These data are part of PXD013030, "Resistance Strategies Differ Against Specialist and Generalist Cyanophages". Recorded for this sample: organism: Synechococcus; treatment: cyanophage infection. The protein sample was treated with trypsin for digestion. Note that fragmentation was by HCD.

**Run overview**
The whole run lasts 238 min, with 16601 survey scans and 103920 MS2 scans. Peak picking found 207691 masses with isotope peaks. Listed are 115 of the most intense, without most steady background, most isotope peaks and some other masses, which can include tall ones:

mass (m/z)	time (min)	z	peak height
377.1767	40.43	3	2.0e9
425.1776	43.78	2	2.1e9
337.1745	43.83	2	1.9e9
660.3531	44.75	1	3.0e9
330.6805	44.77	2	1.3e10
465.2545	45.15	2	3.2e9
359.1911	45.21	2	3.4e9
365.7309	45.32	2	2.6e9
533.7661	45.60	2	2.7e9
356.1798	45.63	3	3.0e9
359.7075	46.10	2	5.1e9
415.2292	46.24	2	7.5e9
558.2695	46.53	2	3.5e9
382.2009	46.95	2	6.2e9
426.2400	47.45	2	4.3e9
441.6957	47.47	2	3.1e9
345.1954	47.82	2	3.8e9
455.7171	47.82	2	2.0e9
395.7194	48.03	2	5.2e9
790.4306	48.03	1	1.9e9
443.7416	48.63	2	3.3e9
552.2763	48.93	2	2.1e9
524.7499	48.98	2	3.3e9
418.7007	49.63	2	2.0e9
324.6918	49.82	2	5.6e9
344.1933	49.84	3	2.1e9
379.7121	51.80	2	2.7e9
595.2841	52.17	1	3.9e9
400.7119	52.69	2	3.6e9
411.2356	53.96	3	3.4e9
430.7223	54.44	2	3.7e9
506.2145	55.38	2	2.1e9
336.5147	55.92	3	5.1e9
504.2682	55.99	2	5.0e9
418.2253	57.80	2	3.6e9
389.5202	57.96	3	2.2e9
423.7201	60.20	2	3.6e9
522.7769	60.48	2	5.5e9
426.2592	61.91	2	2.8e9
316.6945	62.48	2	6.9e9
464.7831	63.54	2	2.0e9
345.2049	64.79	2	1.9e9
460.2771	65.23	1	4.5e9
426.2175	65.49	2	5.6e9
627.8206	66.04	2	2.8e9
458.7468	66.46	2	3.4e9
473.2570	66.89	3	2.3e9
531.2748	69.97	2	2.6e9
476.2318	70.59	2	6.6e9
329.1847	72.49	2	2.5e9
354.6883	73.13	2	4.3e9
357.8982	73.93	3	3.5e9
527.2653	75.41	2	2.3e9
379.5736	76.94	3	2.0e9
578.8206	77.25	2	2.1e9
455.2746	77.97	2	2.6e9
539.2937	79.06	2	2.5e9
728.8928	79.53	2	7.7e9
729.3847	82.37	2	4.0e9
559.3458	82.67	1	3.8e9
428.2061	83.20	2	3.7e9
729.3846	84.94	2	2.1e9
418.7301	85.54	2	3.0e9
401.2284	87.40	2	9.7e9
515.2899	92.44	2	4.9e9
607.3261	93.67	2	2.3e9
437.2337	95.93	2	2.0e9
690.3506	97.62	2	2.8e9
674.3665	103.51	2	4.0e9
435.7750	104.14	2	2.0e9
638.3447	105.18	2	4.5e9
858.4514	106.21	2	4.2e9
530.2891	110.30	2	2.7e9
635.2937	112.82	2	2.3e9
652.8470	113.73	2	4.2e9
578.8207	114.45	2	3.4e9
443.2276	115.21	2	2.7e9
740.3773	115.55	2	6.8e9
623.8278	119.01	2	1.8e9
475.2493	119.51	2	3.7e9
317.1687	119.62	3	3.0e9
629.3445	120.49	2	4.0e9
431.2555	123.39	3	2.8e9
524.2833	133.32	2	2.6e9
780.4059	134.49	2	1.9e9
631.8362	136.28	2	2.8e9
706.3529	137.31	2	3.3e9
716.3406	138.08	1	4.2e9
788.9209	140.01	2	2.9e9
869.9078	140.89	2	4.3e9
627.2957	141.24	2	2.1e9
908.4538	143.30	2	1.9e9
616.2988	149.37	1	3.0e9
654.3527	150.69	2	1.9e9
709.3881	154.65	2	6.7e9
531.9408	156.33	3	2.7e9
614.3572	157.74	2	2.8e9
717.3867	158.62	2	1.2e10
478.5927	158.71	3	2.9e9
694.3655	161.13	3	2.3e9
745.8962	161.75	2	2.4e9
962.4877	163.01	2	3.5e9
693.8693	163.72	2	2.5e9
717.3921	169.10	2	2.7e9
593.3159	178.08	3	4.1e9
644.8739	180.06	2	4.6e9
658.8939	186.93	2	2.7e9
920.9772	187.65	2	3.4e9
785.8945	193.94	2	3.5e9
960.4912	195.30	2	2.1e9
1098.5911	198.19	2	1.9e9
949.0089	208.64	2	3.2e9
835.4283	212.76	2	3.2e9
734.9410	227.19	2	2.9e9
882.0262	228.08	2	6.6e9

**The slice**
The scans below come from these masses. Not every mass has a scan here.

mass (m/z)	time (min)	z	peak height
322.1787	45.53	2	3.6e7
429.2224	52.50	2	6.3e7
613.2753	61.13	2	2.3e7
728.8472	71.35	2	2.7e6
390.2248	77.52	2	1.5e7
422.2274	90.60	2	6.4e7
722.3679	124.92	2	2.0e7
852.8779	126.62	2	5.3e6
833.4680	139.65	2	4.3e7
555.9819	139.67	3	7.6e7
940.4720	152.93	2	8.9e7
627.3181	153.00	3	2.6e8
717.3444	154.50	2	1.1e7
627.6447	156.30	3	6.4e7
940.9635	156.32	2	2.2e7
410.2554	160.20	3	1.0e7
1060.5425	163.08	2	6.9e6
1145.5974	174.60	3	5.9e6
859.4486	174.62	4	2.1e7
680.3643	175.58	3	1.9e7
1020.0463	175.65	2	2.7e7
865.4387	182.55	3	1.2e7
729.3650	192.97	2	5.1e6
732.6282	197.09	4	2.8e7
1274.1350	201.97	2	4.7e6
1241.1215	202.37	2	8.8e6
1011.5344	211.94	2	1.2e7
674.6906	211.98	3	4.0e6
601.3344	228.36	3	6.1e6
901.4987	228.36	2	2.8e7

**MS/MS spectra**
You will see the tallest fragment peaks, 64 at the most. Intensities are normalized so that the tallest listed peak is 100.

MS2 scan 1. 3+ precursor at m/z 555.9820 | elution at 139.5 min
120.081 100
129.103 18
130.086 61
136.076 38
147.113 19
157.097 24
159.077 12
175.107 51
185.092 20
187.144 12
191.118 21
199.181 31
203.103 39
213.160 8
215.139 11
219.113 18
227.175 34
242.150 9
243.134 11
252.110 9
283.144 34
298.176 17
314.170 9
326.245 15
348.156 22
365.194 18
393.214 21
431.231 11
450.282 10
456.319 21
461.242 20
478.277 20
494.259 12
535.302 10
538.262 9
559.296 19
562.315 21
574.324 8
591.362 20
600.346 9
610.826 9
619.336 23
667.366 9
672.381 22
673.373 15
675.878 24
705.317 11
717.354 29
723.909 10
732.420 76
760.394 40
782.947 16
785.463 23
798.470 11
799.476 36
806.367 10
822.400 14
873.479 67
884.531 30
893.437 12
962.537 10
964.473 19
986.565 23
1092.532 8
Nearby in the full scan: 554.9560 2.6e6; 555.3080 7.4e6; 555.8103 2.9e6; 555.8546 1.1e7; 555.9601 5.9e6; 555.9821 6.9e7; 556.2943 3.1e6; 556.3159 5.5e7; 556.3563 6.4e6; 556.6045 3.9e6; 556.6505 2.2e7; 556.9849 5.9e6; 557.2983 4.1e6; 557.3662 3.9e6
Suggested sequence: TTLLNHILSNQQGVK
Posterior probability: 99%
Other candidates: none close
Peak annotations:
120.081 100 ?
129.103 18 y1-18
130.086 61 y1-17
136.076 38 ?
147.113 19 y1
157.097 24 ?
159.077 12 ?
175.107 51 a2
185.092 20 b2-18
187.144 12 ?
191.118 21 ?
199.181 31 ?
203.103 39 b2
213.160 8 ?
215.139 11 ?
219.113 18 ?
227.175 34 ?
242.150 9 ?
243.134 11 ?
252.110 9 ?
283.144 34 ?
298.176 17 b3-18
314.170 9 ?
326.245 15 ?
348.156 22 ?
365.194 18 int(LNH)
393.214 21 ?
431.231 11 ?
450.282 10 ?
456.319 21 ?
461.242 20 ?
478.277 20 int(LLNH)
494.259 12 ?
535.302 10 ?
538.262 9 ?
559.296 19 ?
562.315 21 y10^2+
574.324 8 ?
591.362 20 ?
600.346 9 ?
610.826 9 y11-17^2+
619.336 23 y11^2+
667.366 9 y12-17^2+
672.381 22 ?
673.373 15 ?
675.878 24 y12^2+
705.317 11 ?
717.354 29 ?
723.909 10 y13-17^2+
732.420 76 y13^2+
760.394 40 y7
782.947 16 y14^2+
785.463 23 ?
798.470 11 ?
799.476 36 ?
806.367 10 ?
822.400 14 ?
873.479 67 y8
884.531 30 ?
893.437 12 ?
962.537 10 ?
964.473 19 ?
986.565 23 y9
1092.532 8 ?

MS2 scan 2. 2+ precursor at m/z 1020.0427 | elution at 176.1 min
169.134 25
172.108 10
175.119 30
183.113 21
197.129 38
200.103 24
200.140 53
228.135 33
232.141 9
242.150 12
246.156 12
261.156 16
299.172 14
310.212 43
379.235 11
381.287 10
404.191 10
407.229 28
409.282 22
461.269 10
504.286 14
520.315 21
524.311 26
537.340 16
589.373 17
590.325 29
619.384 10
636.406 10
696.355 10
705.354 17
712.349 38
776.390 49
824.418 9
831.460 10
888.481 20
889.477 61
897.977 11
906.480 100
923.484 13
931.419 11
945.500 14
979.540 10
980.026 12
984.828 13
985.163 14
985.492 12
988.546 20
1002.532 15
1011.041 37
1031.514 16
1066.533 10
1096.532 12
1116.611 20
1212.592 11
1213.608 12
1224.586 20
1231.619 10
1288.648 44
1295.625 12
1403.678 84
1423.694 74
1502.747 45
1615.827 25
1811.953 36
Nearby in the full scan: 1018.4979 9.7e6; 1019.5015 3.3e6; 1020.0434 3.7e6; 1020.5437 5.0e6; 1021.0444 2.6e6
Suggested sequence: QVPVLVDGDQVIADSSAVAR
Posterior probability: 99%
Other candidates: none close
Peak annotations:
169.134 25 int(VP-28)
172.108 10 ?
175.119 30 y1
183.113 21 ?
197.129 38 int(VP)
200.103 24 ?
200.140 53 a2
228.135 33 b2
232.141 9 ?
242.150 12 int(AVA)
246.156 12 y2
261.156 16 ?
299.172 14 ?
310.212 43 int(PVL)
379.235 11 ?
381.287 10 ?
404.191 10 ?
407.229 28 b4-17
409.282 22 int(VPVL)
461.269 10 ?
504.286 14 ?
520.315 21 b5-17
524.311 26 int(PVLVD)
537.340 16 b5
589.373 17 ?
590.325 29 y6
619.384 10 b6-17
636.406 10 b6
696.355 10 ?
705.354 17 y7
712.349 38 ?
776.390 49 y8
824.418 9 ?
831.460 10 ?
888.481 20 ?
889.477 61 y9
897.977 11 ?
906.480 100 y18^2+
923.484 13 b9
931.419 11 ?
945.500 14 ?
979.540 10 ?
980.026 12 ?
984.828 13 ?
985.163 14 ?
985.492 12 ?
988.546 20 y10
1002.532 15 ?
1011.041 37 parent-18^2+
1031.514 16 ?
1066.533 10 ?
1096.532 12 ?
1116.611 20 y11
1212.592 11 ?
1213.608 12 y12-18
1224.586 20 ?
1231.619 10 y12
1288.648 44 y13
1295.625 12 ?
1403.678 84 y14
1423.694 74 ?
1502.747 45 y15
1615.827 25 y16
1811.953 36 y18

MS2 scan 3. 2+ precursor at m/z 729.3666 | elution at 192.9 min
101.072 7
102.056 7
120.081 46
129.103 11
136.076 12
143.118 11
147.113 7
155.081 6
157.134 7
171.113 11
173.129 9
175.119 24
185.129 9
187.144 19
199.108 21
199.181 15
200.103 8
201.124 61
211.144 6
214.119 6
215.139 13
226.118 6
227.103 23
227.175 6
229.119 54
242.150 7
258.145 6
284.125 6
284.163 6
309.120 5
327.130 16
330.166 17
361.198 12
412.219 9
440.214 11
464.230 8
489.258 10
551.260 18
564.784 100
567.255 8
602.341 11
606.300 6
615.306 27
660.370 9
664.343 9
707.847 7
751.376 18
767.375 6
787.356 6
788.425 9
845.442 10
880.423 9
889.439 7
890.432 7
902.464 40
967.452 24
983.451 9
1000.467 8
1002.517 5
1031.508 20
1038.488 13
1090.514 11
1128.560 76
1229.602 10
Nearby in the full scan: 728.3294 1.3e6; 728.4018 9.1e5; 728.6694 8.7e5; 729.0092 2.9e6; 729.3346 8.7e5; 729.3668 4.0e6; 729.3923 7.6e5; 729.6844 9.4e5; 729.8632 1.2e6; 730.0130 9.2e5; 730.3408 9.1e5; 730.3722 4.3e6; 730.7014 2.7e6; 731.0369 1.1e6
Suggested sequence: DITPEGGWLQWR
Posterior probability: 99%
Other candidates: none close
Peak annotations:
101.072 7 Imm-Q
102.056 7 Imm-E
120.081 46 ?
129.103 11 ?
136.076 12 ?
143.118 11 ?
147.113 7 ?
155.081 6 ?
157.134 7 ?
171.113 11 int(TP-28)
173.129 9 ?
175.119 24 y1
185.129 9 ?
187.144 19 int(IT-28)
199.108 21 int(TP)
199.181 15 ?
200.103 8 ?
201.124 61 a2
211.144 6 ?
214.119 6 ?
215.139 13 int(IT)
226.118 6 ?
227.103 23 int(PE)
227.175 6 ?
229.119 54 b2
242.150 7 int(LQ)
258.145 6 ?
284.125 6 int(PEG)
284.163 6 ?
309.120 5 ?
327.130 16 ?
330.166 17 b3
361.198 12 y2
412.219 9 ?
440.214 11 ?
464.230 8 ?
489.258 10 y3
551.260 18 ?
564.784 100 y9^2+
567.255 8 ?
602.341 11 y4
606.300 6 y10-18^2+
615.306 27 y10^2+
660.370 9 ?
664.343 9 ?
707.847 7 ?
751.376 18 ?
767.375 6 ?
787.356 6 ?
788.425 9 y5
845.442 10 y6
880.423 9 ?
889.439 7 ?
890.432 7 ?
902.464 40 y7
967.452 24 ?
983.451 9 ?
1000.467 8 ?
1002.517 5 ?
1031.508 20 y8
1038.488 13 ?
1090.514 11 ?
1128.560 76 y9
1229.602 10 y10

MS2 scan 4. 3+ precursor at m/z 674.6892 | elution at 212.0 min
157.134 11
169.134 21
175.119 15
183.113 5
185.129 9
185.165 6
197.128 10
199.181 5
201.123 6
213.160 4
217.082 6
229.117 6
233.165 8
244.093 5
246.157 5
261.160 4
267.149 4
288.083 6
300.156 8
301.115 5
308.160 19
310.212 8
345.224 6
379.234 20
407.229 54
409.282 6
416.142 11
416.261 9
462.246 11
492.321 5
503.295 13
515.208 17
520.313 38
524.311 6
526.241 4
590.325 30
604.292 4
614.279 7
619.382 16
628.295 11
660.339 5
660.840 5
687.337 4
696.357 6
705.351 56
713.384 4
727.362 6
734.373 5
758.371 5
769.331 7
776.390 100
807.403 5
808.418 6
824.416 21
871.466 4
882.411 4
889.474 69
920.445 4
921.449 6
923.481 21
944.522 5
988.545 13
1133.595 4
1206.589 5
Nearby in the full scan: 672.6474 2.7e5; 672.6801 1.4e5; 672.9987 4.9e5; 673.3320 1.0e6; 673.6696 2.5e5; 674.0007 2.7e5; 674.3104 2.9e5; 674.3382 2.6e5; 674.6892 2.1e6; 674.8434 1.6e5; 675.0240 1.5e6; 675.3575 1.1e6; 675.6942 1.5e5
Compared with scan 2, this peptide measures about 17.03 Da lighter. Recurring here: that scan's y1, y2, y6, y7, y8, y9 and y10. Moved by the same mass: scan 2's b5 to 520.313, b6 to 619.382.
Suggested sequence: (pyro)-QVPVLVDGDQVIADSSAVAR
Posterior probability: 99%
Other candidates: none close
Peak annotations:
157.134 11 int(IA-28)
169.134 21 int(VP-28)
175.119 15 y1
183.113 5 a2
185.129 9 int(IA)
185.165 6 int(VL-28)
197.128 10 int(VP)
199.181 5 ?
201.123 6 ?
213.160 4 int(VL)
217.082 6 ?
229.117 6 ?
233.165 8 ?
244.093 5 int(DQ)
246.157 5 y2
261.160 4 ?
267.149 4 ?
288.083 6 int(DGD)
300.156 8 int(IAD)
301.115 5 int(GDQ)
308.160 19 b3
310.212 8 int(PVL)
345.224 6 y3
379.234 20 a4
407.229 54 b4
409.282 6 int(VPVL)
416.142 11 int(DGDQ)
416.261 9 y4
462.246 11 ?
492.321 5 a5
503.295 13 y5
515.208 17 ?
520.313 38 b5
524.311 6 int(PVLVD)
526.241 4 ?
590.325 30 y6
604.292 4 ?
614.279 7 ?
619.382 16 b6
628.295 11 ?
660.339 5 ?
660.840 5 ?
687.337 4 y7-18
696.357 6 ?
705.351 56 y7
713.384 4 ?
727.362 6 ?
734.373 5 ?
758.371 5 ?
769.331 7 ?
776.390 100 y8
807.403 5 ?
808.418 6 y16^2+
824.416 21 ?
871.466 4 y9-18
882.411 4 ?
889.474 69 y9
920.445 4 ?
921.449 6 ?
923.481 21 ?
944.522 5 ?
988.545 13 y10
1133.595 4 b11
1206.589 5 ?

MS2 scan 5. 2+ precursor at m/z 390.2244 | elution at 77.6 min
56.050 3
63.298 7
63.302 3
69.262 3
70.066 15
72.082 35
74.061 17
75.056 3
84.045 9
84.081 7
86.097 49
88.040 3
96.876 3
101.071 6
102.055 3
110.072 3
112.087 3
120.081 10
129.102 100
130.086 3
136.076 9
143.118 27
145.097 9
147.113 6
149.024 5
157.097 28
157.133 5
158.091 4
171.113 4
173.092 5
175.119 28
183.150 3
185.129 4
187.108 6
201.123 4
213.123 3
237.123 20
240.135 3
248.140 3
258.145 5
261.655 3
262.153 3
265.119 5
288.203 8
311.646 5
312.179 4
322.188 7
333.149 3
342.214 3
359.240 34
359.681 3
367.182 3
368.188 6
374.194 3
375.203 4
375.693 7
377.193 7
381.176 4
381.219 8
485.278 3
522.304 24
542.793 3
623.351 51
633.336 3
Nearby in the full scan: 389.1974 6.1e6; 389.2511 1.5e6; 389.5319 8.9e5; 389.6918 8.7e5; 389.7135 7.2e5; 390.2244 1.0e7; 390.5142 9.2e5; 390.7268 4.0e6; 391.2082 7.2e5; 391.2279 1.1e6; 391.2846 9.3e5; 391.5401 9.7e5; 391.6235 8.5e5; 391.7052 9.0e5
Suggested sequence: GVTYAIR
Posterior probability: 95%
Other candidates: none close
Peak annotations:
56.050 3 ?
63.298 7 ?
63.302 3 ?
69.262 3 ?
70.066 15 ?
72.082 35 Imm-V
74.061 17 Imm-T
75.056 3 ?
84.045 9 ?
84.081 7 ?
86.097 49 Imm-L/I
88.040 3 ?
96.876 3 ?
101.071 6 ?
102.055 3 ?
110.072 3 ?
112.087 3 Imm-R-17
120.081 10 ?
129.102 100 a2
130.086 3 ?
136.076 9 Imm-Y
143.118 27 ?
145.097 9 ?
147.113 6 ?
149.024 5 ?
157.097 28 b2
157.133 5 int(AI-28)
158.091 4 y1-17
171.113 4 ?
173.092 5 ?
175.119 28 y1
183.150 3 ?
185.129 4 int(AI)
187.108 6 ?
201.123 4 int(VT)
213.123 3 ?
237.123 20 int(TY-28)
240.135 3 b3-18
248.140 3 ?
258.145 5 b3
261.655 3 y4^2+
262.153 3 ?
265.119 5 int(TY)
288.203 8 y2
311.646 5 ?
312.179 4 y5^2+
322.188 7 ?
333.149 3 ?
342.214 3 y3-17
359.240 34 y3
359.681 3 ?
367.182 3 ?
368.188 6 ?
374.194 3 ?
375.203 4 ?
375.693 7 ?
377.193 7 ?
381.176 4 ?
381.219 8 parent-18^2+
485.278 3 ?
522.304 24 y4
542.793 3 ?
623.351 51 y5
633.336 3 ?

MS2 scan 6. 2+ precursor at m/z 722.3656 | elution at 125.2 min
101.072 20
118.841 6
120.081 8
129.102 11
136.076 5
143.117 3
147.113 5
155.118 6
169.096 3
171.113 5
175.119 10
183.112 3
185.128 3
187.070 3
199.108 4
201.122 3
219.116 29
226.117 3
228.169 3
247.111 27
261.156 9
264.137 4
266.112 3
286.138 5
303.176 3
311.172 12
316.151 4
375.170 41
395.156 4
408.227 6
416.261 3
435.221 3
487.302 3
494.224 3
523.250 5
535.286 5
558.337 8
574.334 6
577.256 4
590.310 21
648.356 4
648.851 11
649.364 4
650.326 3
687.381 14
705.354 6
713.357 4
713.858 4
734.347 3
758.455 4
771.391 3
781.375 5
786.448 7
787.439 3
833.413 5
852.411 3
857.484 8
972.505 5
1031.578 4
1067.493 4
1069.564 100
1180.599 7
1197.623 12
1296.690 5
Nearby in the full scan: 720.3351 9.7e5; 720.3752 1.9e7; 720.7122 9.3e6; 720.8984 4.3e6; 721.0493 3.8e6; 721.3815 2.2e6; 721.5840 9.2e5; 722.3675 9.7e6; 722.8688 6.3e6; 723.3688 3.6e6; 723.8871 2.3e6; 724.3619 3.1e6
Suggested sequence: M(ox)VQPDAVEAAIQR
Posterior probability: 99%
Other candidates: none close
Peak annotations:
101.072 20 Imm-Q
118.841 6 ?
120.081 8 ?
129.102 11 ?
136.076 5 ?
143.117 3 int(AV-28)
147.113 5 ?
155.118 6 ?
169.096 3 ?
171.113 5 int(AV)
175.119 10 y1
183.112 3 b2-64
185.128 3 int(AI)
187.070 3 int(DA)
199.108 4 ?
201.122 3 ?
219.116 29 a2
226.117 3 int(QP)
228.169 3 ?
247.111 27 b2
261.156 9 ?
264.137 4 ?
266.112 3 ?
286.138 5 int(DAV)
303.176 3 y2
311.172 12 b3-64
316.151 4 ?
375.170 41 b3
395.156 4 ?
408.227 6 b4-64
416.261 3 y3
435.221 3 ?
487.302 3 y4
494.224 3 ?
523.250 5 b5-64
535.286 5 y10^2+
558.337 8 y5
574.334 6 ?
577.256 4 ?
590.310 21 y11-18^2+
648.356 4 ?
648.851 11 y12^2+
649.364 4 ?
650.326 3 ?
687.381 14 y6
705.354 6 ?
713.357 4 parent-18^2+
713.858 4 parent-17^2+
734.347 3 ?
758.455 4 ?
771.391 3 ?
781.375 5 ?
786.448 7 y7
787.439 3 ?
833.413 5 ?
852.411 3 ?
857.484 8 y8
972.505 5 y9
1031.578 4 ?
1067.493 4 ?
1069.564 100 y10
1180.599 7 y11-17
1197.623 12 y11
1296.690 5 y12

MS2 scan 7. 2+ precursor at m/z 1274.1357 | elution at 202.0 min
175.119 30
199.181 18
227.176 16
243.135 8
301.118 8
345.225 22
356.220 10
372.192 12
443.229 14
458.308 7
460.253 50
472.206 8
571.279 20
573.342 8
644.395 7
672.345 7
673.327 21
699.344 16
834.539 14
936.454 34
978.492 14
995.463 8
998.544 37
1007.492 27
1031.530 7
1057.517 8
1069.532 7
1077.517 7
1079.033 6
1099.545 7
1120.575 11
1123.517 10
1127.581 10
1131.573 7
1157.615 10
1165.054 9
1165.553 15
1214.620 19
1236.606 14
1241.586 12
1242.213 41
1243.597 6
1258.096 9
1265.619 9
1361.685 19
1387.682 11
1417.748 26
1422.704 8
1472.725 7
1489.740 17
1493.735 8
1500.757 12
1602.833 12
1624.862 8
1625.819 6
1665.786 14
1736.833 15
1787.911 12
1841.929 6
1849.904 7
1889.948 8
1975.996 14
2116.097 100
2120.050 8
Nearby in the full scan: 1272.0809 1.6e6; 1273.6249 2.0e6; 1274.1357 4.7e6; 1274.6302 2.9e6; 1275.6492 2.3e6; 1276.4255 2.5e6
Suggested sequence: GGDLEVSTGQLQFSEPQEWALVR isolated at M+1
Posterior probability: 98%
Other candidates: none close
Peak annotations:
175.119 30 y1
199.181 18 ?
227.176 16 ?
243.135 8 ?
301.118 8 ?
345.225 22 ?
356.220 10 ?
372.192 12 ?
443.229 14 ?
458.308 7 y4
460.253 50 ?
472.206 8 b5
571.279 20 b6
573.342 8 ?
644.395 7 y5
672.345 7 y11-18^2+
673.327 21 ?
699.344 16 ?
834.539 14 ?
936.454 34 ?
978.492 14 ?
995.463 8 ?
998.544 37 y8
1007.492 27 ?
1031.530 7 ?
1057.517 8 b11
1069.532 7 ?
1077.517 7 ?
1079.033 6 ?
1099.545 7 ?
1120.575 11 ?
1123.517 10 ?
1127.581 10 y9
1131.573 7 ?
1157.615 10 ?
1165.054 9 ?
1165.553 15 ?
1214.620 19 y10
1236.606 14 y22-17^2+
1241.586 12 ?
1242.213 41 ?
1243.597 6 ?
1258.096 9 ?
1265.619 9 ?
1361.685 19 y11
1387.682 11 ?
1417.748 26 ?
1422.704 8 ?
1472.725 7 y12-17
1489.740 17 y12
1493.735 8 ?
1500.757 12 ?
1602.833 12 y13
1624.862 8 ?
1625.819 6 ?
1665.786 14 ?
1736.833 15 ?
1787.911 12 y15
1841.929 6 ?
1849.904 7 ?
1889.948 8 ?
1975.996 14 y17
2116.097 100 ?
2120.050 8 ?

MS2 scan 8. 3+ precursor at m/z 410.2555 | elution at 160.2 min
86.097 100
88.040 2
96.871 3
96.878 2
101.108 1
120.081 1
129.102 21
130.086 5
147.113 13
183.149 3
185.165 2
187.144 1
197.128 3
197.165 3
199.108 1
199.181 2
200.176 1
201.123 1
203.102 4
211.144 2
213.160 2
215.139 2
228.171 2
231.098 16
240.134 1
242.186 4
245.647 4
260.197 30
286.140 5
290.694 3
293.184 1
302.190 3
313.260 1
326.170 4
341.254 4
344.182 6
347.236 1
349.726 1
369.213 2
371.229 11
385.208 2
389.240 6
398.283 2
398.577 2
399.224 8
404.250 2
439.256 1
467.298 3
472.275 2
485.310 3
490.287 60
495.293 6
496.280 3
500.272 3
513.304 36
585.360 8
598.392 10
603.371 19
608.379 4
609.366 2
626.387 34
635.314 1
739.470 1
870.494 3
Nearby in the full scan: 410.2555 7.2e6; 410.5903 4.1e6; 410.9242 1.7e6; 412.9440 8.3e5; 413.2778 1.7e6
Suggested sequence: KVLGDLLTELK
Posterior probability: 99%
Other candidates: none close
Peak annotations:
86.097 100 Imm-L/I
88.040 2 Imm-D
96.871 3 ?
96.878 2 ?
101.108 1 a1
120.081 1 ?
129.102 21 y1-18
130.086 5 y1-17
147.113 13 y1
183.149 3 ?
185.165 2 int(VL-28)
187.144 1 int(LT-28)
197.128 3 int(LT-18)
197.165 3 ?
199.108 1 ?
199.181 2 ?
200.176 1 a2
201.123 1 ?
203.102 4 int(TE-28)
211.144 2 b2-17
213.160 2 int(VL)
215.139 2 int(LT)
228.171 2 b2
231.098 16 int(TE)
240.134 1 ?
242.186 4 y2-18
245.647 4 y4^2+
260.197 30 y2
286.140 5 int(LGD)
290.694 3 ?
293.184 1 y5-18^2+
302.190 3 y5^2+
313.260 1 a3
326.170 4 int(LTE-18)
341.254 4 b3
344.182 6 int(LTE)
347.236 1 ?
349.726 1 y6-18^2+
369.213 2 ?
371.229 11 y3-18
385.208 2 int(VLGD)
389.240 6 y3
398.283 2 ?
398.577 2 ?
399.224 8 int(LGDL)
404.250 2 parent-18^3+
439.256 1 ?
467.298 3 ?
472.275 2 y4-18
485.310 3 a5
490.287 60 y4
495.293 6 b5-18
496.280 3 b5-17
500.272 3 ?
513.304 36 b5
585.360 8 y5-18
598.392 10 a6
603.371 19 y5
608.379 4 b6-18
609.366 2 b6-17
626.387 34 b6
635.314 1 ?
739.470 1 b7
870.494 3 y8-18

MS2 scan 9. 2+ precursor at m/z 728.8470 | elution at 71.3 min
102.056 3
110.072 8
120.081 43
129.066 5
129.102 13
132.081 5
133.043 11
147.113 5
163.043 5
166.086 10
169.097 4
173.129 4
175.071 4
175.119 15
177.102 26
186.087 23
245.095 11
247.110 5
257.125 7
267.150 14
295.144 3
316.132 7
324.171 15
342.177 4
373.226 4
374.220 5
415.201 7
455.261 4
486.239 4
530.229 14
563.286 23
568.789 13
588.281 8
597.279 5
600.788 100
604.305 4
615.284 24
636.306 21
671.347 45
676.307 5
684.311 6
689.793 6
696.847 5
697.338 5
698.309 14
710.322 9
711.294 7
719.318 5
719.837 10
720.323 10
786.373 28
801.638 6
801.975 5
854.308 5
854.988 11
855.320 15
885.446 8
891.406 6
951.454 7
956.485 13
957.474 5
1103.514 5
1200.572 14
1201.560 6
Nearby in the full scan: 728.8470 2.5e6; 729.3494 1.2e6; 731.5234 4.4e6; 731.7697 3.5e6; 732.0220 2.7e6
Suggested sequence: GQAPM(ox)AVDPAEAQR
Posterior probability: 99%
Other candidates: none close
Peak annotations:
102.056 3 Imm-E
110.072 8 ?
120.081 43 ?
129.066 5 ?
129.102 13 ?
132.081 5 ?
133.043 11 ?
147.113 5 ?
163.043 5 ?
166.086 10 ?
169.097 4 int(AP)
173.129 4 ?
175.071 4 ?
175.119 15 y1
177.102 26 ?
186.087 23 b2
245.095 11 int(PM(ox))
247.110 5 ?
257.125 7 b3
267.150 14 ?
295.144 3 ?
316.132 7 int(APM(ox))
324.171 15 ?
342.177 4 ?
373.226 4 ?
374.220 5 ?
415.201 7 int(PM(ox)AV)
455.261 4 ?
486.239 4 ?
530.229 14 int(PM(ox)AVD)
563.286 23 ?
568.789 13 y11-64^2+
588.281 8 ?
597.279 5 ?
600.788 100 y11^2+
604.305 4 y12-64^2+
615.284 24 ?
636.306 21 y12^2+
671.347 45 y6
676.307 5 ?
684.311 6 ?
689.793 6 ?
696.847 5 parent-64^2+
697.338 5 ?
698.309 14 ?
710.322 9 ?
711.294 7 ?
719.318 5 ?
719.837 10 parent-18^2+
720.323 10 ?
786.373 28 y7
801.638 6 ?
801.975 5 ?
854.308 5 ?
854.988 11 ?
855.320 15 ?
885.446 8 y8
891.406 6 ?
951.454 7 ?
956.485 13 y9
957.474 5 ?
1103.514 5 y10
1200.572 14 y11
1201.560 6 ?

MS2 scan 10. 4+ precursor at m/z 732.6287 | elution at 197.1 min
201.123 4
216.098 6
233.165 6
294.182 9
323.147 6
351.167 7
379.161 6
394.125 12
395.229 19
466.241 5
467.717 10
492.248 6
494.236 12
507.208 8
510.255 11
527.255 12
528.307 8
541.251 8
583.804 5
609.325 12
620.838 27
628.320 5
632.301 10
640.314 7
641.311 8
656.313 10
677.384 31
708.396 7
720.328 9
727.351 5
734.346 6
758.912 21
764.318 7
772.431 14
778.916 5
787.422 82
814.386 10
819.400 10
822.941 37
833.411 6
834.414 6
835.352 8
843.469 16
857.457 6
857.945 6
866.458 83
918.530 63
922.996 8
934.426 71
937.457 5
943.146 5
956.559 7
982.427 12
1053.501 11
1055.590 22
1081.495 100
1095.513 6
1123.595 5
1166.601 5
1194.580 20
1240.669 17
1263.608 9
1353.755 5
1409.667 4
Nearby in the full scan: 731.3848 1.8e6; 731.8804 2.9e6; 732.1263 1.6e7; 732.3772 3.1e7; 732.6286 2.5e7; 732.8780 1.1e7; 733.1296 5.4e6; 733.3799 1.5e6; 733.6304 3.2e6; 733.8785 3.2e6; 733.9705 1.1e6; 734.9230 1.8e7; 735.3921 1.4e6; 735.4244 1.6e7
Suggested sequence: VAADHPEVDFLSAGYLGQHPLVVDTFK isolated at M+2
Posterior probability: 99%
Other candidates: none close
Peak annotations:
201.123 4 int(LS)
216.098 6 int(SAG)
233.165 6 ?
294.182 9 y2
323.147 6 int(GQH)
351.167 7 ?
379.161 6 int(SAGY)
394.125 12 ?
395.229 19 y3
466.241 5 a5
467.717 10 b9^2+
492.248 6 y4-18
494.236 12 b5
507.208 8 ?
510.255 11 y4
527.255 12 ?
528.307 8 ?
541.251 8 b10^2+
583.804 5 ?
609.325 12 y5
620.838 27 y11^2+
628.320 5 ?
632.301 10 b12-18^2+
640.314 7 ?
641.311 8 b12^2+
656.313 10 ?
677.384 31 y12^2+
708.396 7 y6
720.328 9 b7
727.351 5 ?
734.346 6 ?
758.912 21 y13^2+
764.318 7 ?
772.431 14 ?
778.916 5 y14-17^2+
787.422 82 y14^2+
814.386 10 ?
819.400 10 b8
822.941 37 y15^2+
833.411 6 ?
834.414 6 b16-18^2+
835.352 8 ?
843.469 16 ?
857.457 6 y16-18^2+
857.945 6 y16-17^2+
866.458 83 y16^2+
918.530 63 y8
922.996 8 y17^2+
934.426 71 b9
937.457 5 ?
943.146 5 ?
956.559 7 ?
982.427 12 ?
1053.501 11 a10
1055.590 22 y9
1081.495 100 b10
1095.513 6 ?
1123.595 5 ?
1166.601 5 ?
1194.580 20 b11
1240.669 17 y11
1263.608 9 b12-18
1353.755 5 y12
1409.667 4 b14

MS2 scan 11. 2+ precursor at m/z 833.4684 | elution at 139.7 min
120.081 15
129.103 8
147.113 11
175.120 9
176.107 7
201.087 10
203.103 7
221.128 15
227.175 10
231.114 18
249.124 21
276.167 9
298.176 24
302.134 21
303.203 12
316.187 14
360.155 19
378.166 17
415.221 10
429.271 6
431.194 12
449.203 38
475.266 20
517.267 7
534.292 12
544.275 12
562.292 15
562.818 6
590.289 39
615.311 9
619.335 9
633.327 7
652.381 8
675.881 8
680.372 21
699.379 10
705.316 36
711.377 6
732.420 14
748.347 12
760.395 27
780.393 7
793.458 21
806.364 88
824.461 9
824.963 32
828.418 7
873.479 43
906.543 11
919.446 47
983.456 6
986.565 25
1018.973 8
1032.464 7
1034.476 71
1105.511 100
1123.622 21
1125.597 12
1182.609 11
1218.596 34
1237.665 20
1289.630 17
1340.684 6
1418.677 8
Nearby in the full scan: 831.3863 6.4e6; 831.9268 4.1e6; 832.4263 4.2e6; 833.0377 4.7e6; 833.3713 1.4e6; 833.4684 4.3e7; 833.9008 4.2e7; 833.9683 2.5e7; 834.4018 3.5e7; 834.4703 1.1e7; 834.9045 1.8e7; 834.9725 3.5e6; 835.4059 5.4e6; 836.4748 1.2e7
Same neutral mass as scan 1, at another charge and at about the same time. Shared peaks include scan 1's b2, y1, y7, y8, y9, y11^2+, y12^2+ and y13^2+.
Suggested sequence: TTLLNHILSNQQGVK
Posterior probability: 99%
Other candidates: none close
Peak annotations:
120.081 15 ?
129.103 8 y1-18
147.113 11 y1
175.120 9 ?
176.107 7 ?
201.087 10 ?
203.103 7 b2
221.128 15 ?
227.175 10 ?
231.114 18 ?
249.124 21 ?
276.167 9 ?
298.176 24 b3-18
302.134 21 ?
303.203 12 y3
316.187 14 b3
360.155 19 ?
378.166 17 ?
415.221 10 ?
429.271 6 b4
431.194 12 ?
449.203 38 ?
475.266 20 ?
517.267 7 ?
534.292 12 ?
544.275 12 ?
562.292 15 ?
562.818 6 ?
590.289 39 ?
615.311 9 ?
619.335 9 y11^2+
633.327 7 ?
652.381 8 a6
675.881 8 y12^2+
680.372 21 b6
699.379 10 ?
705.316 36 ?
711.377 6 ?
732.420 14 y13^2+
748.347 12 ?
760.395 27 y7
780.393 7 ?
793.458 21 b7
806.364 88 ?
824.461 9 parent-18^2+
824.963 32 ?
828.418 7 ?
873.479 43 y8
906.543 11 b8
919.446 47 ?
983.456 6 ?
986.565 25 y9
1018.973 8 ?
1032.464 7 ?
1034.476 71 ?
1105.511 100 ?
1123.622 21 y10
1125.597 12 ?
1182.609 11 ?
1218.596 34 ?
1237.665 20 y11
1289.630 17 ?
1340.684 6 ?
1418.677 8 ?

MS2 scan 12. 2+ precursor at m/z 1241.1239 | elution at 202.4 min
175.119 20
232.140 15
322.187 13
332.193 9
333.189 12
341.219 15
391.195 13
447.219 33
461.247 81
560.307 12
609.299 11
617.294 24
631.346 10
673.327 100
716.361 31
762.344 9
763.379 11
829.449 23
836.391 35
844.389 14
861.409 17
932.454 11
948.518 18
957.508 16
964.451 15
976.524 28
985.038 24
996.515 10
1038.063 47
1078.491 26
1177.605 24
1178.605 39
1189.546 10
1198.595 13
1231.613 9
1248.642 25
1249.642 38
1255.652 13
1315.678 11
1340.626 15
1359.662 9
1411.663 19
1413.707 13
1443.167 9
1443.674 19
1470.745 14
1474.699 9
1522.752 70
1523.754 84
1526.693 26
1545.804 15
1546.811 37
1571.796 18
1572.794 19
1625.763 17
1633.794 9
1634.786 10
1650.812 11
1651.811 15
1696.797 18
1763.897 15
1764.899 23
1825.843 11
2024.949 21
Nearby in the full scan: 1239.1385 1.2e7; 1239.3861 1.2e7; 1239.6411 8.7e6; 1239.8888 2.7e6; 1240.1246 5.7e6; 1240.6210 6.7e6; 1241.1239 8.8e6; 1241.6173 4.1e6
Suggested sequence: ELLSDSSSNPTVAPQLMVAFSER isolated at M+3
Posterior probability: 80%
Other candidates: something else (confidence 20%)
Peak annotations:
175.119 20 y1
232.140 15 ?
322.187 13 ?
332.193 9 ?
333.189 12 ?
341.219 15 ?
391.195 13 y3
447.219 33 ?
461.247 81 ?
560.307 12 ?
609.299 11 y5
617.294 24 ?
631.346 10 ?
673.327 100 ?
716.361 31 ?
762.344 9 ?
763.379 11 ?
829.449 23 ?
836.391 35 ?
844.389 14 ?
861.409 17 ?
932.454 11 ?
948.518 18 ?
957.508 16 ?
964.451 15 ?
976.524 28 ?
985.038 24 ?
996.515 10 ?
1038.063 47 ?
1078.491 26 ?
1177.605 24 y10
1178.605 39 y10 isotope
1189.546 10 ?
1198.595 13 ?
1231.613 9 y11-17
1248.642 25 y11
1249.642 38 y11 isotope
1255.652 13 ?
1315.678 11 ?
1340.626 15 ?
1359.662 9 ?
1411.663 19 ?
1413.707 13 ?
1443.167 9 ?
1443.674 19 ?
1470.745 14 ?
1474.699 9 ?
1522.752 70 ?
1523.754 84 ?
1526.693 26 ?
1545.804 15 y14
1546.811 37 y14 isotope
1571.796 18 ?
1572.794 19 ?
1625.763 17 ?
1633.794 9 ?
1634.786 10 ?
1650.812 11 ?
1651.811 15 ?
1696.797 18 ?
1763.897 15 ?
1764.899 23 ?
1825.843 11 ?
2024.949 21 ?

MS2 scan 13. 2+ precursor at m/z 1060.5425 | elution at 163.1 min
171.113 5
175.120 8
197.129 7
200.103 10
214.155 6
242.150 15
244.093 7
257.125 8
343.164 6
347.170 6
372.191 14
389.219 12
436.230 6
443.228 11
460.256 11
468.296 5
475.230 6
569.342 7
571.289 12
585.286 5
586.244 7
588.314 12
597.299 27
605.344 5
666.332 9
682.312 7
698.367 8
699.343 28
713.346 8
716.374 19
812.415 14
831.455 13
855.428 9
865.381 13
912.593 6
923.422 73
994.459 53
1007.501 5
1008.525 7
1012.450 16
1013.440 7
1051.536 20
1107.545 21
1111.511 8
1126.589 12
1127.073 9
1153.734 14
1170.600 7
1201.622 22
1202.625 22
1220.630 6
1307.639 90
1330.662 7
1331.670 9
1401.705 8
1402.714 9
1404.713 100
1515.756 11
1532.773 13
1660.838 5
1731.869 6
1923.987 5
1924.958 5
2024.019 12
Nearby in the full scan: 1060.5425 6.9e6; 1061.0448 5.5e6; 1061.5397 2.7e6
Suggested sequence: no reliable match

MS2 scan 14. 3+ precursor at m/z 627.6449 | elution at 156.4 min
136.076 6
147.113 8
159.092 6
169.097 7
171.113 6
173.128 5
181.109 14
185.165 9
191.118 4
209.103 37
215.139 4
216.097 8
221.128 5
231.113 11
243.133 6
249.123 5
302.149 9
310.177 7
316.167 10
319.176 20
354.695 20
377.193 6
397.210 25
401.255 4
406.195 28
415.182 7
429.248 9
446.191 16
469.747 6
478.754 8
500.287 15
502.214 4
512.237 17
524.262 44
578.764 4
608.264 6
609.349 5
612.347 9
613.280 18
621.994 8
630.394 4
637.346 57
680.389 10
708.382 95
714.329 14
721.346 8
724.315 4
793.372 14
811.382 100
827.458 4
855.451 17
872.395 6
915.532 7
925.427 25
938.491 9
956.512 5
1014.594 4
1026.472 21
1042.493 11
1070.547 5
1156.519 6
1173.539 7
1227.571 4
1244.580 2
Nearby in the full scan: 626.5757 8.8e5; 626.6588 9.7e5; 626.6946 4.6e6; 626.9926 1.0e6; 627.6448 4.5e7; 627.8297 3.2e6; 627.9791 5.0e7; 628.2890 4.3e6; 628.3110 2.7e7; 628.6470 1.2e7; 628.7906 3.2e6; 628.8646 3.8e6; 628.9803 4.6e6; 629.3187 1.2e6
Suggested sequence: HAPAFLAFTNPTTN(deam)SYK
Posterior probability: 99%
Other candidates: none close
Peak annotations:
136.076 6 Imm-Y
147.113 8 y1
159.092 6 ?
169.097 7 int(AP)
171.113 6 ?
173.128 5 ?
181.109 14 a2
185.165 9 ?
191.118 4 ?
209.103 37 b2
215.139 4 ?
216.097 8 int(TN)
221.128 5 int(FT-28)
231.113 11 int(FT-18)
243.133 6 ?
249.123 5 int(FT)
302.149 9 ?
310.177 7 y2
316.167 10 int(PAF)
319.176 20 b6^2+
354.695 20 b7^2+
377.193 6 b4
397.210 25 y3
401.255 4 ?
406.195 28 y7^2+
415.182 7 int(PTTN(deam))
429.248 9 int(PAFL)
446.191 16 ?
469.747 6 b9-18^2+
478.754 8 b9^2+
500.287 15 int(PAFLA)
502.214 4 int(PTTN(deam)S)
512.237 17 y4
524.262 44 b5
578.764 4 y10-17^2+
608.264 6 ?
609.349 5 a6
612.347 9 ?
613.280 18 y5
621.994 8 ?
630.394 4 ?
637.346 57 b6
680.389 10 a7
708.382 95 b7
714.329 14 y6
721.346 8 ?
724.315 4 ?
793.372 14 y7-18
811.382 100 y7
827.458 4 a8
855.451 17 b8
872.395 6 ?
915.532 7 ?
925.427 25 y8
938.491 9 b9-18
956.512 5 ?
1014.594 4 ?
1026.472 21 y9
1042.493 11 ?
1070.547 5 b10
1156.519 6 y10-17
1173.539 7 y10
1227.571 4 ?
1244.580 2 y11

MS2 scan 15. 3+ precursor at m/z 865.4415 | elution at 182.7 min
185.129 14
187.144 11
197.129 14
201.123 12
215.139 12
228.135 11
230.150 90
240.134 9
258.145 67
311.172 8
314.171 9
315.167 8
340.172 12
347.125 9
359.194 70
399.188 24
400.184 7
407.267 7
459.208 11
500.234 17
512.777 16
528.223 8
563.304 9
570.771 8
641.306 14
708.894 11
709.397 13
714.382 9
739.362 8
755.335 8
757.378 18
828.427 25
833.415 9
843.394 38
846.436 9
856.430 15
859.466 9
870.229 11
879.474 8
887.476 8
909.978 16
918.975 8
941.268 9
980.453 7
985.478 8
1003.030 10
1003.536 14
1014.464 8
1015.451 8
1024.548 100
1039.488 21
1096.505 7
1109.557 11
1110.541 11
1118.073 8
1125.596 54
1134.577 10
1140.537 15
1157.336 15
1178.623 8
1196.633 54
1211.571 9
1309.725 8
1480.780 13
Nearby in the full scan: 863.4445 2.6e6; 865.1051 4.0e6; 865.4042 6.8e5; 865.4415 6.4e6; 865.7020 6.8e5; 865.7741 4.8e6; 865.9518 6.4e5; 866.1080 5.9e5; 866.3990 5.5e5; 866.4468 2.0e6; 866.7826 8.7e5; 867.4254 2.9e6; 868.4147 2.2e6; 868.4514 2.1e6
Suggested sequence: no confident match

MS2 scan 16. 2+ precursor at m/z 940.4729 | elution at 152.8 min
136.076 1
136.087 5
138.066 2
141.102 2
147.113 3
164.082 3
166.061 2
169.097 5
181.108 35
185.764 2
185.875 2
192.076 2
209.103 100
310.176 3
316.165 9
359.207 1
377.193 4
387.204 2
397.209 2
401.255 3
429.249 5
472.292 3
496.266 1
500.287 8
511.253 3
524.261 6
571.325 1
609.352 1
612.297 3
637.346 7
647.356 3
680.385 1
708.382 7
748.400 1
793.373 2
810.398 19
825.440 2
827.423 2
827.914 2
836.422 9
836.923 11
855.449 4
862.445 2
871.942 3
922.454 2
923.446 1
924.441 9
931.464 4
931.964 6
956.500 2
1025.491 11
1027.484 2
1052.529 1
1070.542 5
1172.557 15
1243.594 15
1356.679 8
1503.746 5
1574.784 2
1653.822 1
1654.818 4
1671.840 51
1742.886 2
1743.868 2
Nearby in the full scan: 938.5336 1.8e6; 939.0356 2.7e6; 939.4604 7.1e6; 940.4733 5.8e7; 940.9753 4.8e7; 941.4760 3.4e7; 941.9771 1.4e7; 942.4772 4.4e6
Compared with scan 14, this peptide measures about 0.98 Da lighter. The peaks in common include that scan's b5, b6, b7, b8, b10, y1, y2 and y3. Shifted by that mass: scan 14's y4 to 511.253, y5 to 612.297, y7 to 810.398, y8 to 924.441, y9 to 1025.491.
Suggested sequence: HAPAFLAFTNPTTNSYK
Posterior probability: 99%
Other candidates: none close
Peak annotations:
136.076 1 Imm-Y
136.087 5 ?
138.066 2 ?
141.102 2 int(AP-28)
147.113 3 y1
164.082 3 ?
166.061 2 ?
169.097 5 int(AP)
181.108 35 a2
185.764 2 ?
185.875 2 ?
192.076 2 ?
209.103 100 b2
310.176 3 y2
316.165 9 int(PAF)
359.207 1 ?
377.193 4 b4
387.204 2 int(APAF)
397.209 2 y3
401.255 3 ?
429.249 5 int(PAFL)
472.292 3 ?
496.266 1 a5
500.287 8 int(PAFLA)
511.253 3 y4
524.261 6 b5
571.325 1 ?
609.352 1 a6
612.297 3 y5
637.346 7 b6
647.356 3 int(PAFLAF)
680.385 1 a7
708.382 7 b7
748.400 1 ?
793.373 2 y7-17
810.398 19 y7
825.440 2 ?
827.423 2 y15-18^2+
827.914 2 y15-17^2+
836.422 9 y15^2+
836.923 11 y15^2+ isotope
855.449 4 b8
862.445 2 ?
871.942 3 y16^2+
922.454 2 ?
923.446 1 ?
924.441 9 y8
931.464 4 parent-18^2+
931.964 6 parent-17^2+
956.500 2 b9
1025.491 11 y9
1027.484 2 ?
1052.529 1 b10-18
1070.542 5 b10
1172.557 15 y10
1243.594 15 y11
1356.679 8 y12
1503.746 5 y13
1574.784 2 y14
1653.822 1 y15-18
1654.818 4 y15-17
1671.840 51 y15
1742.886 2 y16
1743.868 2 ?

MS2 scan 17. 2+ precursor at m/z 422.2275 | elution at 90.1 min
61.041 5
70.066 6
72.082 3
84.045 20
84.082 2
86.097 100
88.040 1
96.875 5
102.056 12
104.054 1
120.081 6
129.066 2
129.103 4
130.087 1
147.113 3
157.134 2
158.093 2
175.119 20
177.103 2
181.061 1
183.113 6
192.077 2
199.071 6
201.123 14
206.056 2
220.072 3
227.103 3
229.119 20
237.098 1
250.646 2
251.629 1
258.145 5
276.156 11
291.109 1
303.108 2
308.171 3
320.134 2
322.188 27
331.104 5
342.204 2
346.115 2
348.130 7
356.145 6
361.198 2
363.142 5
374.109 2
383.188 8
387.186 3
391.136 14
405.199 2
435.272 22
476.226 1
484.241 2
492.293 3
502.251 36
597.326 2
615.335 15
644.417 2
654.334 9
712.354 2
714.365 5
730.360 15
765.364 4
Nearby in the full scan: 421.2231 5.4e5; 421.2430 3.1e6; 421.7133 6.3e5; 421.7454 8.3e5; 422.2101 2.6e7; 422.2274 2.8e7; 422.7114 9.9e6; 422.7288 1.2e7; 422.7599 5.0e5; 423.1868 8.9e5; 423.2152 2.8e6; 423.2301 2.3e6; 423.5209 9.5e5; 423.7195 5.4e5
Suggested sequence: LDLPEEK
Posterior probability: 99%
Other candidates: none close
Peak annotations:
61.041 5 ?
70.066 6 Imm-P
72.082 3 ?
84.045 20 Imm-E-18
84.082 2 Imm-K-17
86.097 100 Imm-L/I
88.040 1 Imm-D
96.875 5 ?
102.056 12 Imm-E
104.054 1 ?
120.081 6 ?
129.066 2 ?
129.103 4 y1-18
130.087 1 y1-17
147.113 3 y1
157.134 2 ?
158.093 2 ?
175.119 20 ?
177.103 2 ?
181.061 1 ?
183.113 6 ?
192.077 2 ?
199.071 6 ?
201.123 14 a2
206.056 2 ?
220.072 3 ?
227.103 3 int(PE)
229.119 20 b2
237.098 1 ?
250.646 2 ?
251.629 1 y4^2+
258.145 5 y2-18
276.156 11 y2
291.109 1 ?
303.108 2 ?
308.171 3 y5^2+
320.134 2 ?
322.188 27 ?
331.104 5 ?
342.204 2 b3
346.115 2 ?
348.130 7 ?
356.145 6 int(PEE)
361.198 2 ?
363.142 5 ?
374.109 2 ?
383.188 8 ?
387.186 3 y3-18
391.136 14 ?
405.199 2 y3
435.272 22 ?
476.226 1 ?
484.241 2 y4-18
492.293 3 ?
502.251 36 y4
597.326 2 y5-18
615.335 15 y5
644.417 2 ?
654.334 9 ?
712.354 2 y6-18
714.365 5 ?
730.360 15 y6
765.364 4 ?

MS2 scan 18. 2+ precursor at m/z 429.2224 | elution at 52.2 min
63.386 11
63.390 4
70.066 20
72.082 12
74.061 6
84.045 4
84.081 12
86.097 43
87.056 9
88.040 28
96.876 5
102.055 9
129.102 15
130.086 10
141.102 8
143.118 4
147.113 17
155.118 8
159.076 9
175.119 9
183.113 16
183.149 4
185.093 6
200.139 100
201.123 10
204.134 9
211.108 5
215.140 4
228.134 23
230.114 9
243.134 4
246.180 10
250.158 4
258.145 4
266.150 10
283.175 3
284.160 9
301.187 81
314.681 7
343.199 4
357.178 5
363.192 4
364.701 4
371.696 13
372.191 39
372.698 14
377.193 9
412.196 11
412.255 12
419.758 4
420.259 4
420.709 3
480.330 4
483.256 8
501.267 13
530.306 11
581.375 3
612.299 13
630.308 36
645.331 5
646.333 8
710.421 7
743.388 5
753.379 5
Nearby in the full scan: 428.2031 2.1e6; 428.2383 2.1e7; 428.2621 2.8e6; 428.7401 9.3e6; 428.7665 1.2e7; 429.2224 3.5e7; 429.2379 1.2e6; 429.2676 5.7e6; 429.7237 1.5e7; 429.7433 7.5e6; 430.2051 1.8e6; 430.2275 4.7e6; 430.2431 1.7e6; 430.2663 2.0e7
Suggested sequence: unknown

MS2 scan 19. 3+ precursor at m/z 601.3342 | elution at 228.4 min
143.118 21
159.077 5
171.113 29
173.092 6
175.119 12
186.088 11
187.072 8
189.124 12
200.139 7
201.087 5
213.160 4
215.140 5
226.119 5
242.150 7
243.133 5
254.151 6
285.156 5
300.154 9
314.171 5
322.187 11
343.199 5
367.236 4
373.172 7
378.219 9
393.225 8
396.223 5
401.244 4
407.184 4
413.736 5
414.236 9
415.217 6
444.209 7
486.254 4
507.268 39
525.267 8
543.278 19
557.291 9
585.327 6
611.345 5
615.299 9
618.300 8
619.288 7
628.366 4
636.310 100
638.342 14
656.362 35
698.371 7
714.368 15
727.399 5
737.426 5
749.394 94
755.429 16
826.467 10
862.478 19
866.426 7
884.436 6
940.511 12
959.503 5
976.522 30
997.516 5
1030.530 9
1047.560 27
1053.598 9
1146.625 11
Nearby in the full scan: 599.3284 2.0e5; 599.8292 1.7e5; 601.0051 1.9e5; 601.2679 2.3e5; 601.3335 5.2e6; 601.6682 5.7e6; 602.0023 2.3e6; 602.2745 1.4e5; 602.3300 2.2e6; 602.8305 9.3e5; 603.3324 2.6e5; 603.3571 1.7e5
Suggested sequence: VAATAEIVANLLENAFR
Posterior probability: 99%
Other candidates: none close
Peak annotations:
143.118 21 a2
159.077 5 ?
171.113 29 b2
173.092 6 int(AT)
175.119 12 y1
186.088 11 int(AN)
187.072 8 ?
189.124 12 ?
200.139 7 ?
201.087 5 int(AE)
213.160 4 int(IV)
215.140 5 int(EI-28)
226.119 5 ?
242.150 7 b3
243.133 5 int(EI)
254.151 6 ?
285.156 5 int(VAN)
300.154 9 ?
314.171 5 int(AEI)
322.187 11 y2
343.199 5 b4
367.236 4 ?
373.172 7 int(ATAE)
378.219 9 ?
393.225 8 y3
396.223 5 b5-18
401.244 4 ?
407.184 4 ?
413.736 5 ?
414.236 9 b5
415.217 6 int(TAEI)
444.209 7 ?
486.254 4 ?
507.268 39 y4
525.267 8 b6-18
543.278 19 b6
557.291 9 ?
585.327 6 ?
611.345 5 ?
615.299 9 ?
618.300 8 y5-18
619.288 7 y5-17
628.366 4 a7
636.310 100 y5
638.342 14 ?
656.362 35 b7
698.371 7 ?
714.368 15 ?
727.399 5 ?
737.426 5 b8-18
749.394 94 y6
755.429 16 b8
826.467 10 b9
862.478 19 y7
866.426 7 ?
884.436 6 ?
940.511 12 b10
959.503 5 y8-17
976.522 30 y8
997.516 5 ?
1030.530 9 y9-17
1047.560 27 y9
1053.598 9 b11
1146.625 11 y10

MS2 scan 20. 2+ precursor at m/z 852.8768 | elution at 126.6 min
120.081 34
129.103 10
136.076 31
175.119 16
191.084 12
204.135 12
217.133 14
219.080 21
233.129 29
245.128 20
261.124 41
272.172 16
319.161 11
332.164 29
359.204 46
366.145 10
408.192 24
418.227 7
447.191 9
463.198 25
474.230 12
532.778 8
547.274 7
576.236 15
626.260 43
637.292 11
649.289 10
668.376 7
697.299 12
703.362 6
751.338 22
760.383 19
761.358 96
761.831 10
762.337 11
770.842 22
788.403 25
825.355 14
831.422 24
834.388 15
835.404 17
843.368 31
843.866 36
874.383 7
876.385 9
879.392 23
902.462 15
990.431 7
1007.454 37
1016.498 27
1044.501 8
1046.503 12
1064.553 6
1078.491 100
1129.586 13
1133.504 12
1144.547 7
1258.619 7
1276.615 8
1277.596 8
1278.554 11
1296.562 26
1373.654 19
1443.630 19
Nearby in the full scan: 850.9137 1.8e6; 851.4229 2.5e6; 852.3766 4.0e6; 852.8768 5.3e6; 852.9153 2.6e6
Suggested sequence: no confident match

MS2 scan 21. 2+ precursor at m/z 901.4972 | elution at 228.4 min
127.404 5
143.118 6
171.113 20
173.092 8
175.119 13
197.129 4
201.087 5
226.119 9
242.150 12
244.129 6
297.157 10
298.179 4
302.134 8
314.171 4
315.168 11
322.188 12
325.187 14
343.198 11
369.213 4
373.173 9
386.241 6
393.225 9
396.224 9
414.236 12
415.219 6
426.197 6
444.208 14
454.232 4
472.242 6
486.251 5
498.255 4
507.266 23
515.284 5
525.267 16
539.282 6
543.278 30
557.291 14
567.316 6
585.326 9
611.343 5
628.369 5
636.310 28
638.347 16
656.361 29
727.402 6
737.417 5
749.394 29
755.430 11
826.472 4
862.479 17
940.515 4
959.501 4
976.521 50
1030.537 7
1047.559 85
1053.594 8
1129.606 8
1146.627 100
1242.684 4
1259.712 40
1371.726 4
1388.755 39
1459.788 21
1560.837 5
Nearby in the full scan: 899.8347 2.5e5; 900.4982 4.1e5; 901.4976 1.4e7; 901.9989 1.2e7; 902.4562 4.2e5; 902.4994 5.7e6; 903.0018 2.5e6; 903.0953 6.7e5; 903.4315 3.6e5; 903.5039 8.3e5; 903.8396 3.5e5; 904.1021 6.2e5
Same neutral mass as scan 19, at another charge and at about the same time. Recurring here: scan 19's y3, y4, y5, y6, y7, y8, y9 and y10.
Suggested sequence: VAATAEIVANLLENAFR
Posterior probability: 99%
Other candidates: none close
Peak annotations:
127.404 5 ?
143.118 6 a2
171.113 20 b2
173.092 8 int(AT)
175.119 13 y1
197.129 4 ?
201.087 5 int(AE)
226.119 9 int(AAT-18)
242.150 12 b3
244.129 6 int(AAT)
297.157 10 ?
298.179 4 ?
302.134 8 int(TAE)
314.171 4 int(AEI)
315.168 11 int(AATA)
322.188 12 y2
325.187 14 b4-18
343.198 11 b4
369.213 4 ?
373.173 9 int(ATAE)
386.241 6 a5
393.225 9 y3
396.224 9 b5-18
414.236 12 b5
415.219 6 int(TAEI)
426.197 6 ?
444.208 14 ?
454.232 4 ?
472.242 6 ?
486.251 5 ?
498.255 4 ?
507.266 23 y4
515.284 5 a6
525.267 16 b6-18
539.282 6 ?
543.278 30 b6
557.291 14 ?
567.316 6 ?
585.326 9 ?
611.343 5 ?
628.369 5 a7
636.310 28 y5
638.347 16 b7-18
656.361 29 b7
727.402 6 ?
737.417 5 b8-18
749.394 29 y6
755.430 11 b8
826.472 4 b9
862.479 17 y7
940.515 4 b10
959.501 4 y8-17
976.521 50 y8
1030.537 7 y9-17
1047.559 85 y9
1053.594 8 b11
1129.606 8 y10-17
1146.627 100 y10
1242.684 4 y11-17
1259.712 40 y11
1371.726 4 y12-17
1388.755 39 y12
1459.788 21 y13
1560.837 5 y14

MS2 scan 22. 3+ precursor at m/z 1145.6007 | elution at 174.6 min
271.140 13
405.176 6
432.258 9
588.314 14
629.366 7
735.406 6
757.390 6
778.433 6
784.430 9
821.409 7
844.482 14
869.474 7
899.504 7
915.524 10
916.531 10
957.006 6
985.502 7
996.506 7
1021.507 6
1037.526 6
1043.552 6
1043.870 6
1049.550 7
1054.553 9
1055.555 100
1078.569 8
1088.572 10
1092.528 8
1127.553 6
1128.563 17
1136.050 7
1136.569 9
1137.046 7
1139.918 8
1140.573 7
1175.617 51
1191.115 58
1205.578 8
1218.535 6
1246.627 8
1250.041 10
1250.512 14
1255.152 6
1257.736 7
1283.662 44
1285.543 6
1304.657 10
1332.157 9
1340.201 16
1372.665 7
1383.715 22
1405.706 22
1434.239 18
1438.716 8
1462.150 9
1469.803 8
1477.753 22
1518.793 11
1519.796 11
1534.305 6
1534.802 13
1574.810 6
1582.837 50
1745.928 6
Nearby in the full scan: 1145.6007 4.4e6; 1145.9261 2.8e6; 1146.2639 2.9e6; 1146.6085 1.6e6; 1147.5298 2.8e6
Suggested sequence: GNVPLSTSLGQPELEGEEKPDLKQEVLDVASR
Posterior probability: 90%
Other candidates: none close
Peak annotations:
271.140 13 b3
405.176 6 ?
432.258 9 y4
588.314 14 ?
629.366 7 y11^2+
735.406 6 y13^2+
757.390 6 ?
778.433 6 ?
784.430 9 ?
821.409 7 ?
844.482 14 ?
869.474 7 b9
899.504 7 ?
915.524 10 ?
916.531 10 ?
957.006 6 y17^2+
985.502 7 ?
996.506 7 ?
1021.507 6 y18^2+
1037.526 6 b11-17
1043.552 6 ?
1043.870 6 ?
1049.550 7 ?
1054.553 9 b11
1055.555 100 y29^3+
1078.569 8 ?
1088.572 10 y30^3+
1092.528 8 ?
1127.553 6 ?
1128.563 17 ?
1136.050 7 ?
1136.569 9 ?
1137.046 7 ?
1139.918 8 parent-17^3+
1140.573 7 ?
1175.617 51 ?
1191.115 58 y21^2+
1205.578 8 ?
1218.535 6 ?
1246.627 8 y22-17^2+
1250.041 10 ?
1250.512 14 ?
1255.152 6 y22^2+
1257.736 7 y11
1283.662 44 y23^2+
1285.543 6 ?
1304.657 10 ?
1332.157 9 ?
1340.201 16 y24^2+
1372.665 7 ?
1383.715 22 y25^2+
1405.706 22 ?
1434.239 18 y26^2+
1438.716 8 ?
1462.150 9 ?
1469.803 8 y13
1477.753 22 y27^2+
1518.793 11 ?
1519.796 11 ?
1534.305 6 y28^2+
1534.802 13 y28^2+ isotope
1574.810 6 ?
1582.837 50 y29^2+
1745.928 6 ?

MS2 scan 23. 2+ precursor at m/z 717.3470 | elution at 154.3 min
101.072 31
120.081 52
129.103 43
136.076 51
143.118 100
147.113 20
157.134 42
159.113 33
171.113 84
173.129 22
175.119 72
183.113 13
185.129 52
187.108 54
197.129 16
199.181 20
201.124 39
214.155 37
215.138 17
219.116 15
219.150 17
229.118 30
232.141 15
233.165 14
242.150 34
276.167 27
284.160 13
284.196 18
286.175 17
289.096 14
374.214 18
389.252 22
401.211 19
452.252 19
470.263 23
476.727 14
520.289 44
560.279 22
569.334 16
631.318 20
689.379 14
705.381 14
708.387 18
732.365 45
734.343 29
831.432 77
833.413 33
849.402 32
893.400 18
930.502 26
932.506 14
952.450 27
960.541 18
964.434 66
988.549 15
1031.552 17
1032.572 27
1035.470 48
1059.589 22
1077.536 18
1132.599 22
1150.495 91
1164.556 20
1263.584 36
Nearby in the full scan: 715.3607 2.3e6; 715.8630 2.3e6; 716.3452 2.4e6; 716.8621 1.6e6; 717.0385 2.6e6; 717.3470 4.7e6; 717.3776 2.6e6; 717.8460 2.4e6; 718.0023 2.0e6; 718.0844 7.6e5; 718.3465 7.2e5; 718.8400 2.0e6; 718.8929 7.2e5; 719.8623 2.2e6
Suggested sequence: AVIDADC(cam)NWLTR
Posterior probability: 99%
Other candidates: none close
Peak annotations:
101.072 31 ?
120.081 52 ?
129.103 43 ?
136.076 51 ?
143.118 100 a2
147.113 20 ?
157.134 42 ?
159.113 33 ?
171.113 84 b2
173.129 22 ?
175.119 72 y1
183.113 13 ?
185.129 52 ?
187.108 54 ?
197.129 16 ?
199.181 20 ?
201.124 39 ?
214.155 37 ?
215.138 17 ?
219.116 15 ?
219.150 17 ?
229.118 30 ?
232.141 15 ?
233.165 14 ?
242.150 34 ?
276.167 27 y2
284.160 13 ?
284.196 18 b3
286.175 17 ?
289.096 14 ?
374.214 18 ?
389.252 22 y3
401.211 19 ?
452.252 19 b5-18
470.263 23 b5
476.727 14 ?
520.289 44 ?
560.279 22 ?
569.334 16 ?
631.318 20 ?
689.379 14 y5
705.381 14 ?
708.387 18 ?
732.365 45 ?
734.343 29 ?
831.432 77 ?
833.413 33 ?
849.402 32 y6
893.400 18 ?
930.502 26 ?
932.506 14 ?
952.450 27 ?
960.541 18 ?
964.434 66 y7
988.549 15 ?
1031.552 17 ?
1032.572 27 ?
1035.470 48 y8
1059.589 22 ?
1077.536 18 ?
1132.599 22 ?
1150.495 91 y9
1164.556 20 ?
1263.584 36 y10

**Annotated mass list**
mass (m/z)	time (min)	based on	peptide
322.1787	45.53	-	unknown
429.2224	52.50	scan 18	unknown
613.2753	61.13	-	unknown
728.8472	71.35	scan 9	GQAPM(ox)AVDPAEAQR
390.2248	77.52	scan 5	GVTYAIR
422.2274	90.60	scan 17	LDLPEEK
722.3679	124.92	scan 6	M(ox)VQPDAVEAAIQR
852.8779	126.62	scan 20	unknown
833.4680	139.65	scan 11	TTLLNHILSNQQGVK
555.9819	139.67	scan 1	TTLLNHILSNQQGVK
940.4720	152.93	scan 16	HAPAFLAFTNPTTNSYK
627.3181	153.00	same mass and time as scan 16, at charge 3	HAPAFLAFTNPTTNSYK
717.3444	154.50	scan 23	AVIDADC(cam)NWLTR
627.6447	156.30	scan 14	HAPAFLAFTNPTTN(deam)SYK
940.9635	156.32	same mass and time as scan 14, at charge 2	HAPAFLAFTNPTTN(deam)SYK
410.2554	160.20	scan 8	KVLGDLLTELK
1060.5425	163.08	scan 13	unknown
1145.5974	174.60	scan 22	GNVPLSTSLGQPELEGEEKPDLKQEVLDVASR
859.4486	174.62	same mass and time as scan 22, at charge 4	GNVPLSTSLGQPELEGEEKPDLKQEVLDVASR
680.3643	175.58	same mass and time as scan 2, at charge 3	QVPVLVDGDQVIADSSAVAR
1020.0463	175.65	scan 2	QVPVLVDGDQVIADSSAVAR
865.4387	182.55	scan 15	unknown
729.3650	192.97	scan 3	DITPEGGWLQWR
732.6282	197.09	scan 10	VAADHPEVDFLSAGYLGQHPLVVDTFK isolated at M+2
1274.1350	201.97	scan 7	GGDLEVSTGQLQFSEPQEWALVR isolated at M+1
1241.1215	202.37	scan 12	ELLSDSSSNPTVAPQLMVAFSER isolated at M+3 (uncertain)
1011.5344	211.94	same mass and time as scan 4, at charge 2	(pyro)-QVPVLVDGDQVIADSSAVAR
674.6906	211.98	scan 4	(pyro)-QVPVLVDGDQVIADSSAVAR
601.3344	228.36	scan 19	VAATAEIVANLLENAFR
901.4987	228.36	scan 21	VAATAEIVANLLENAFR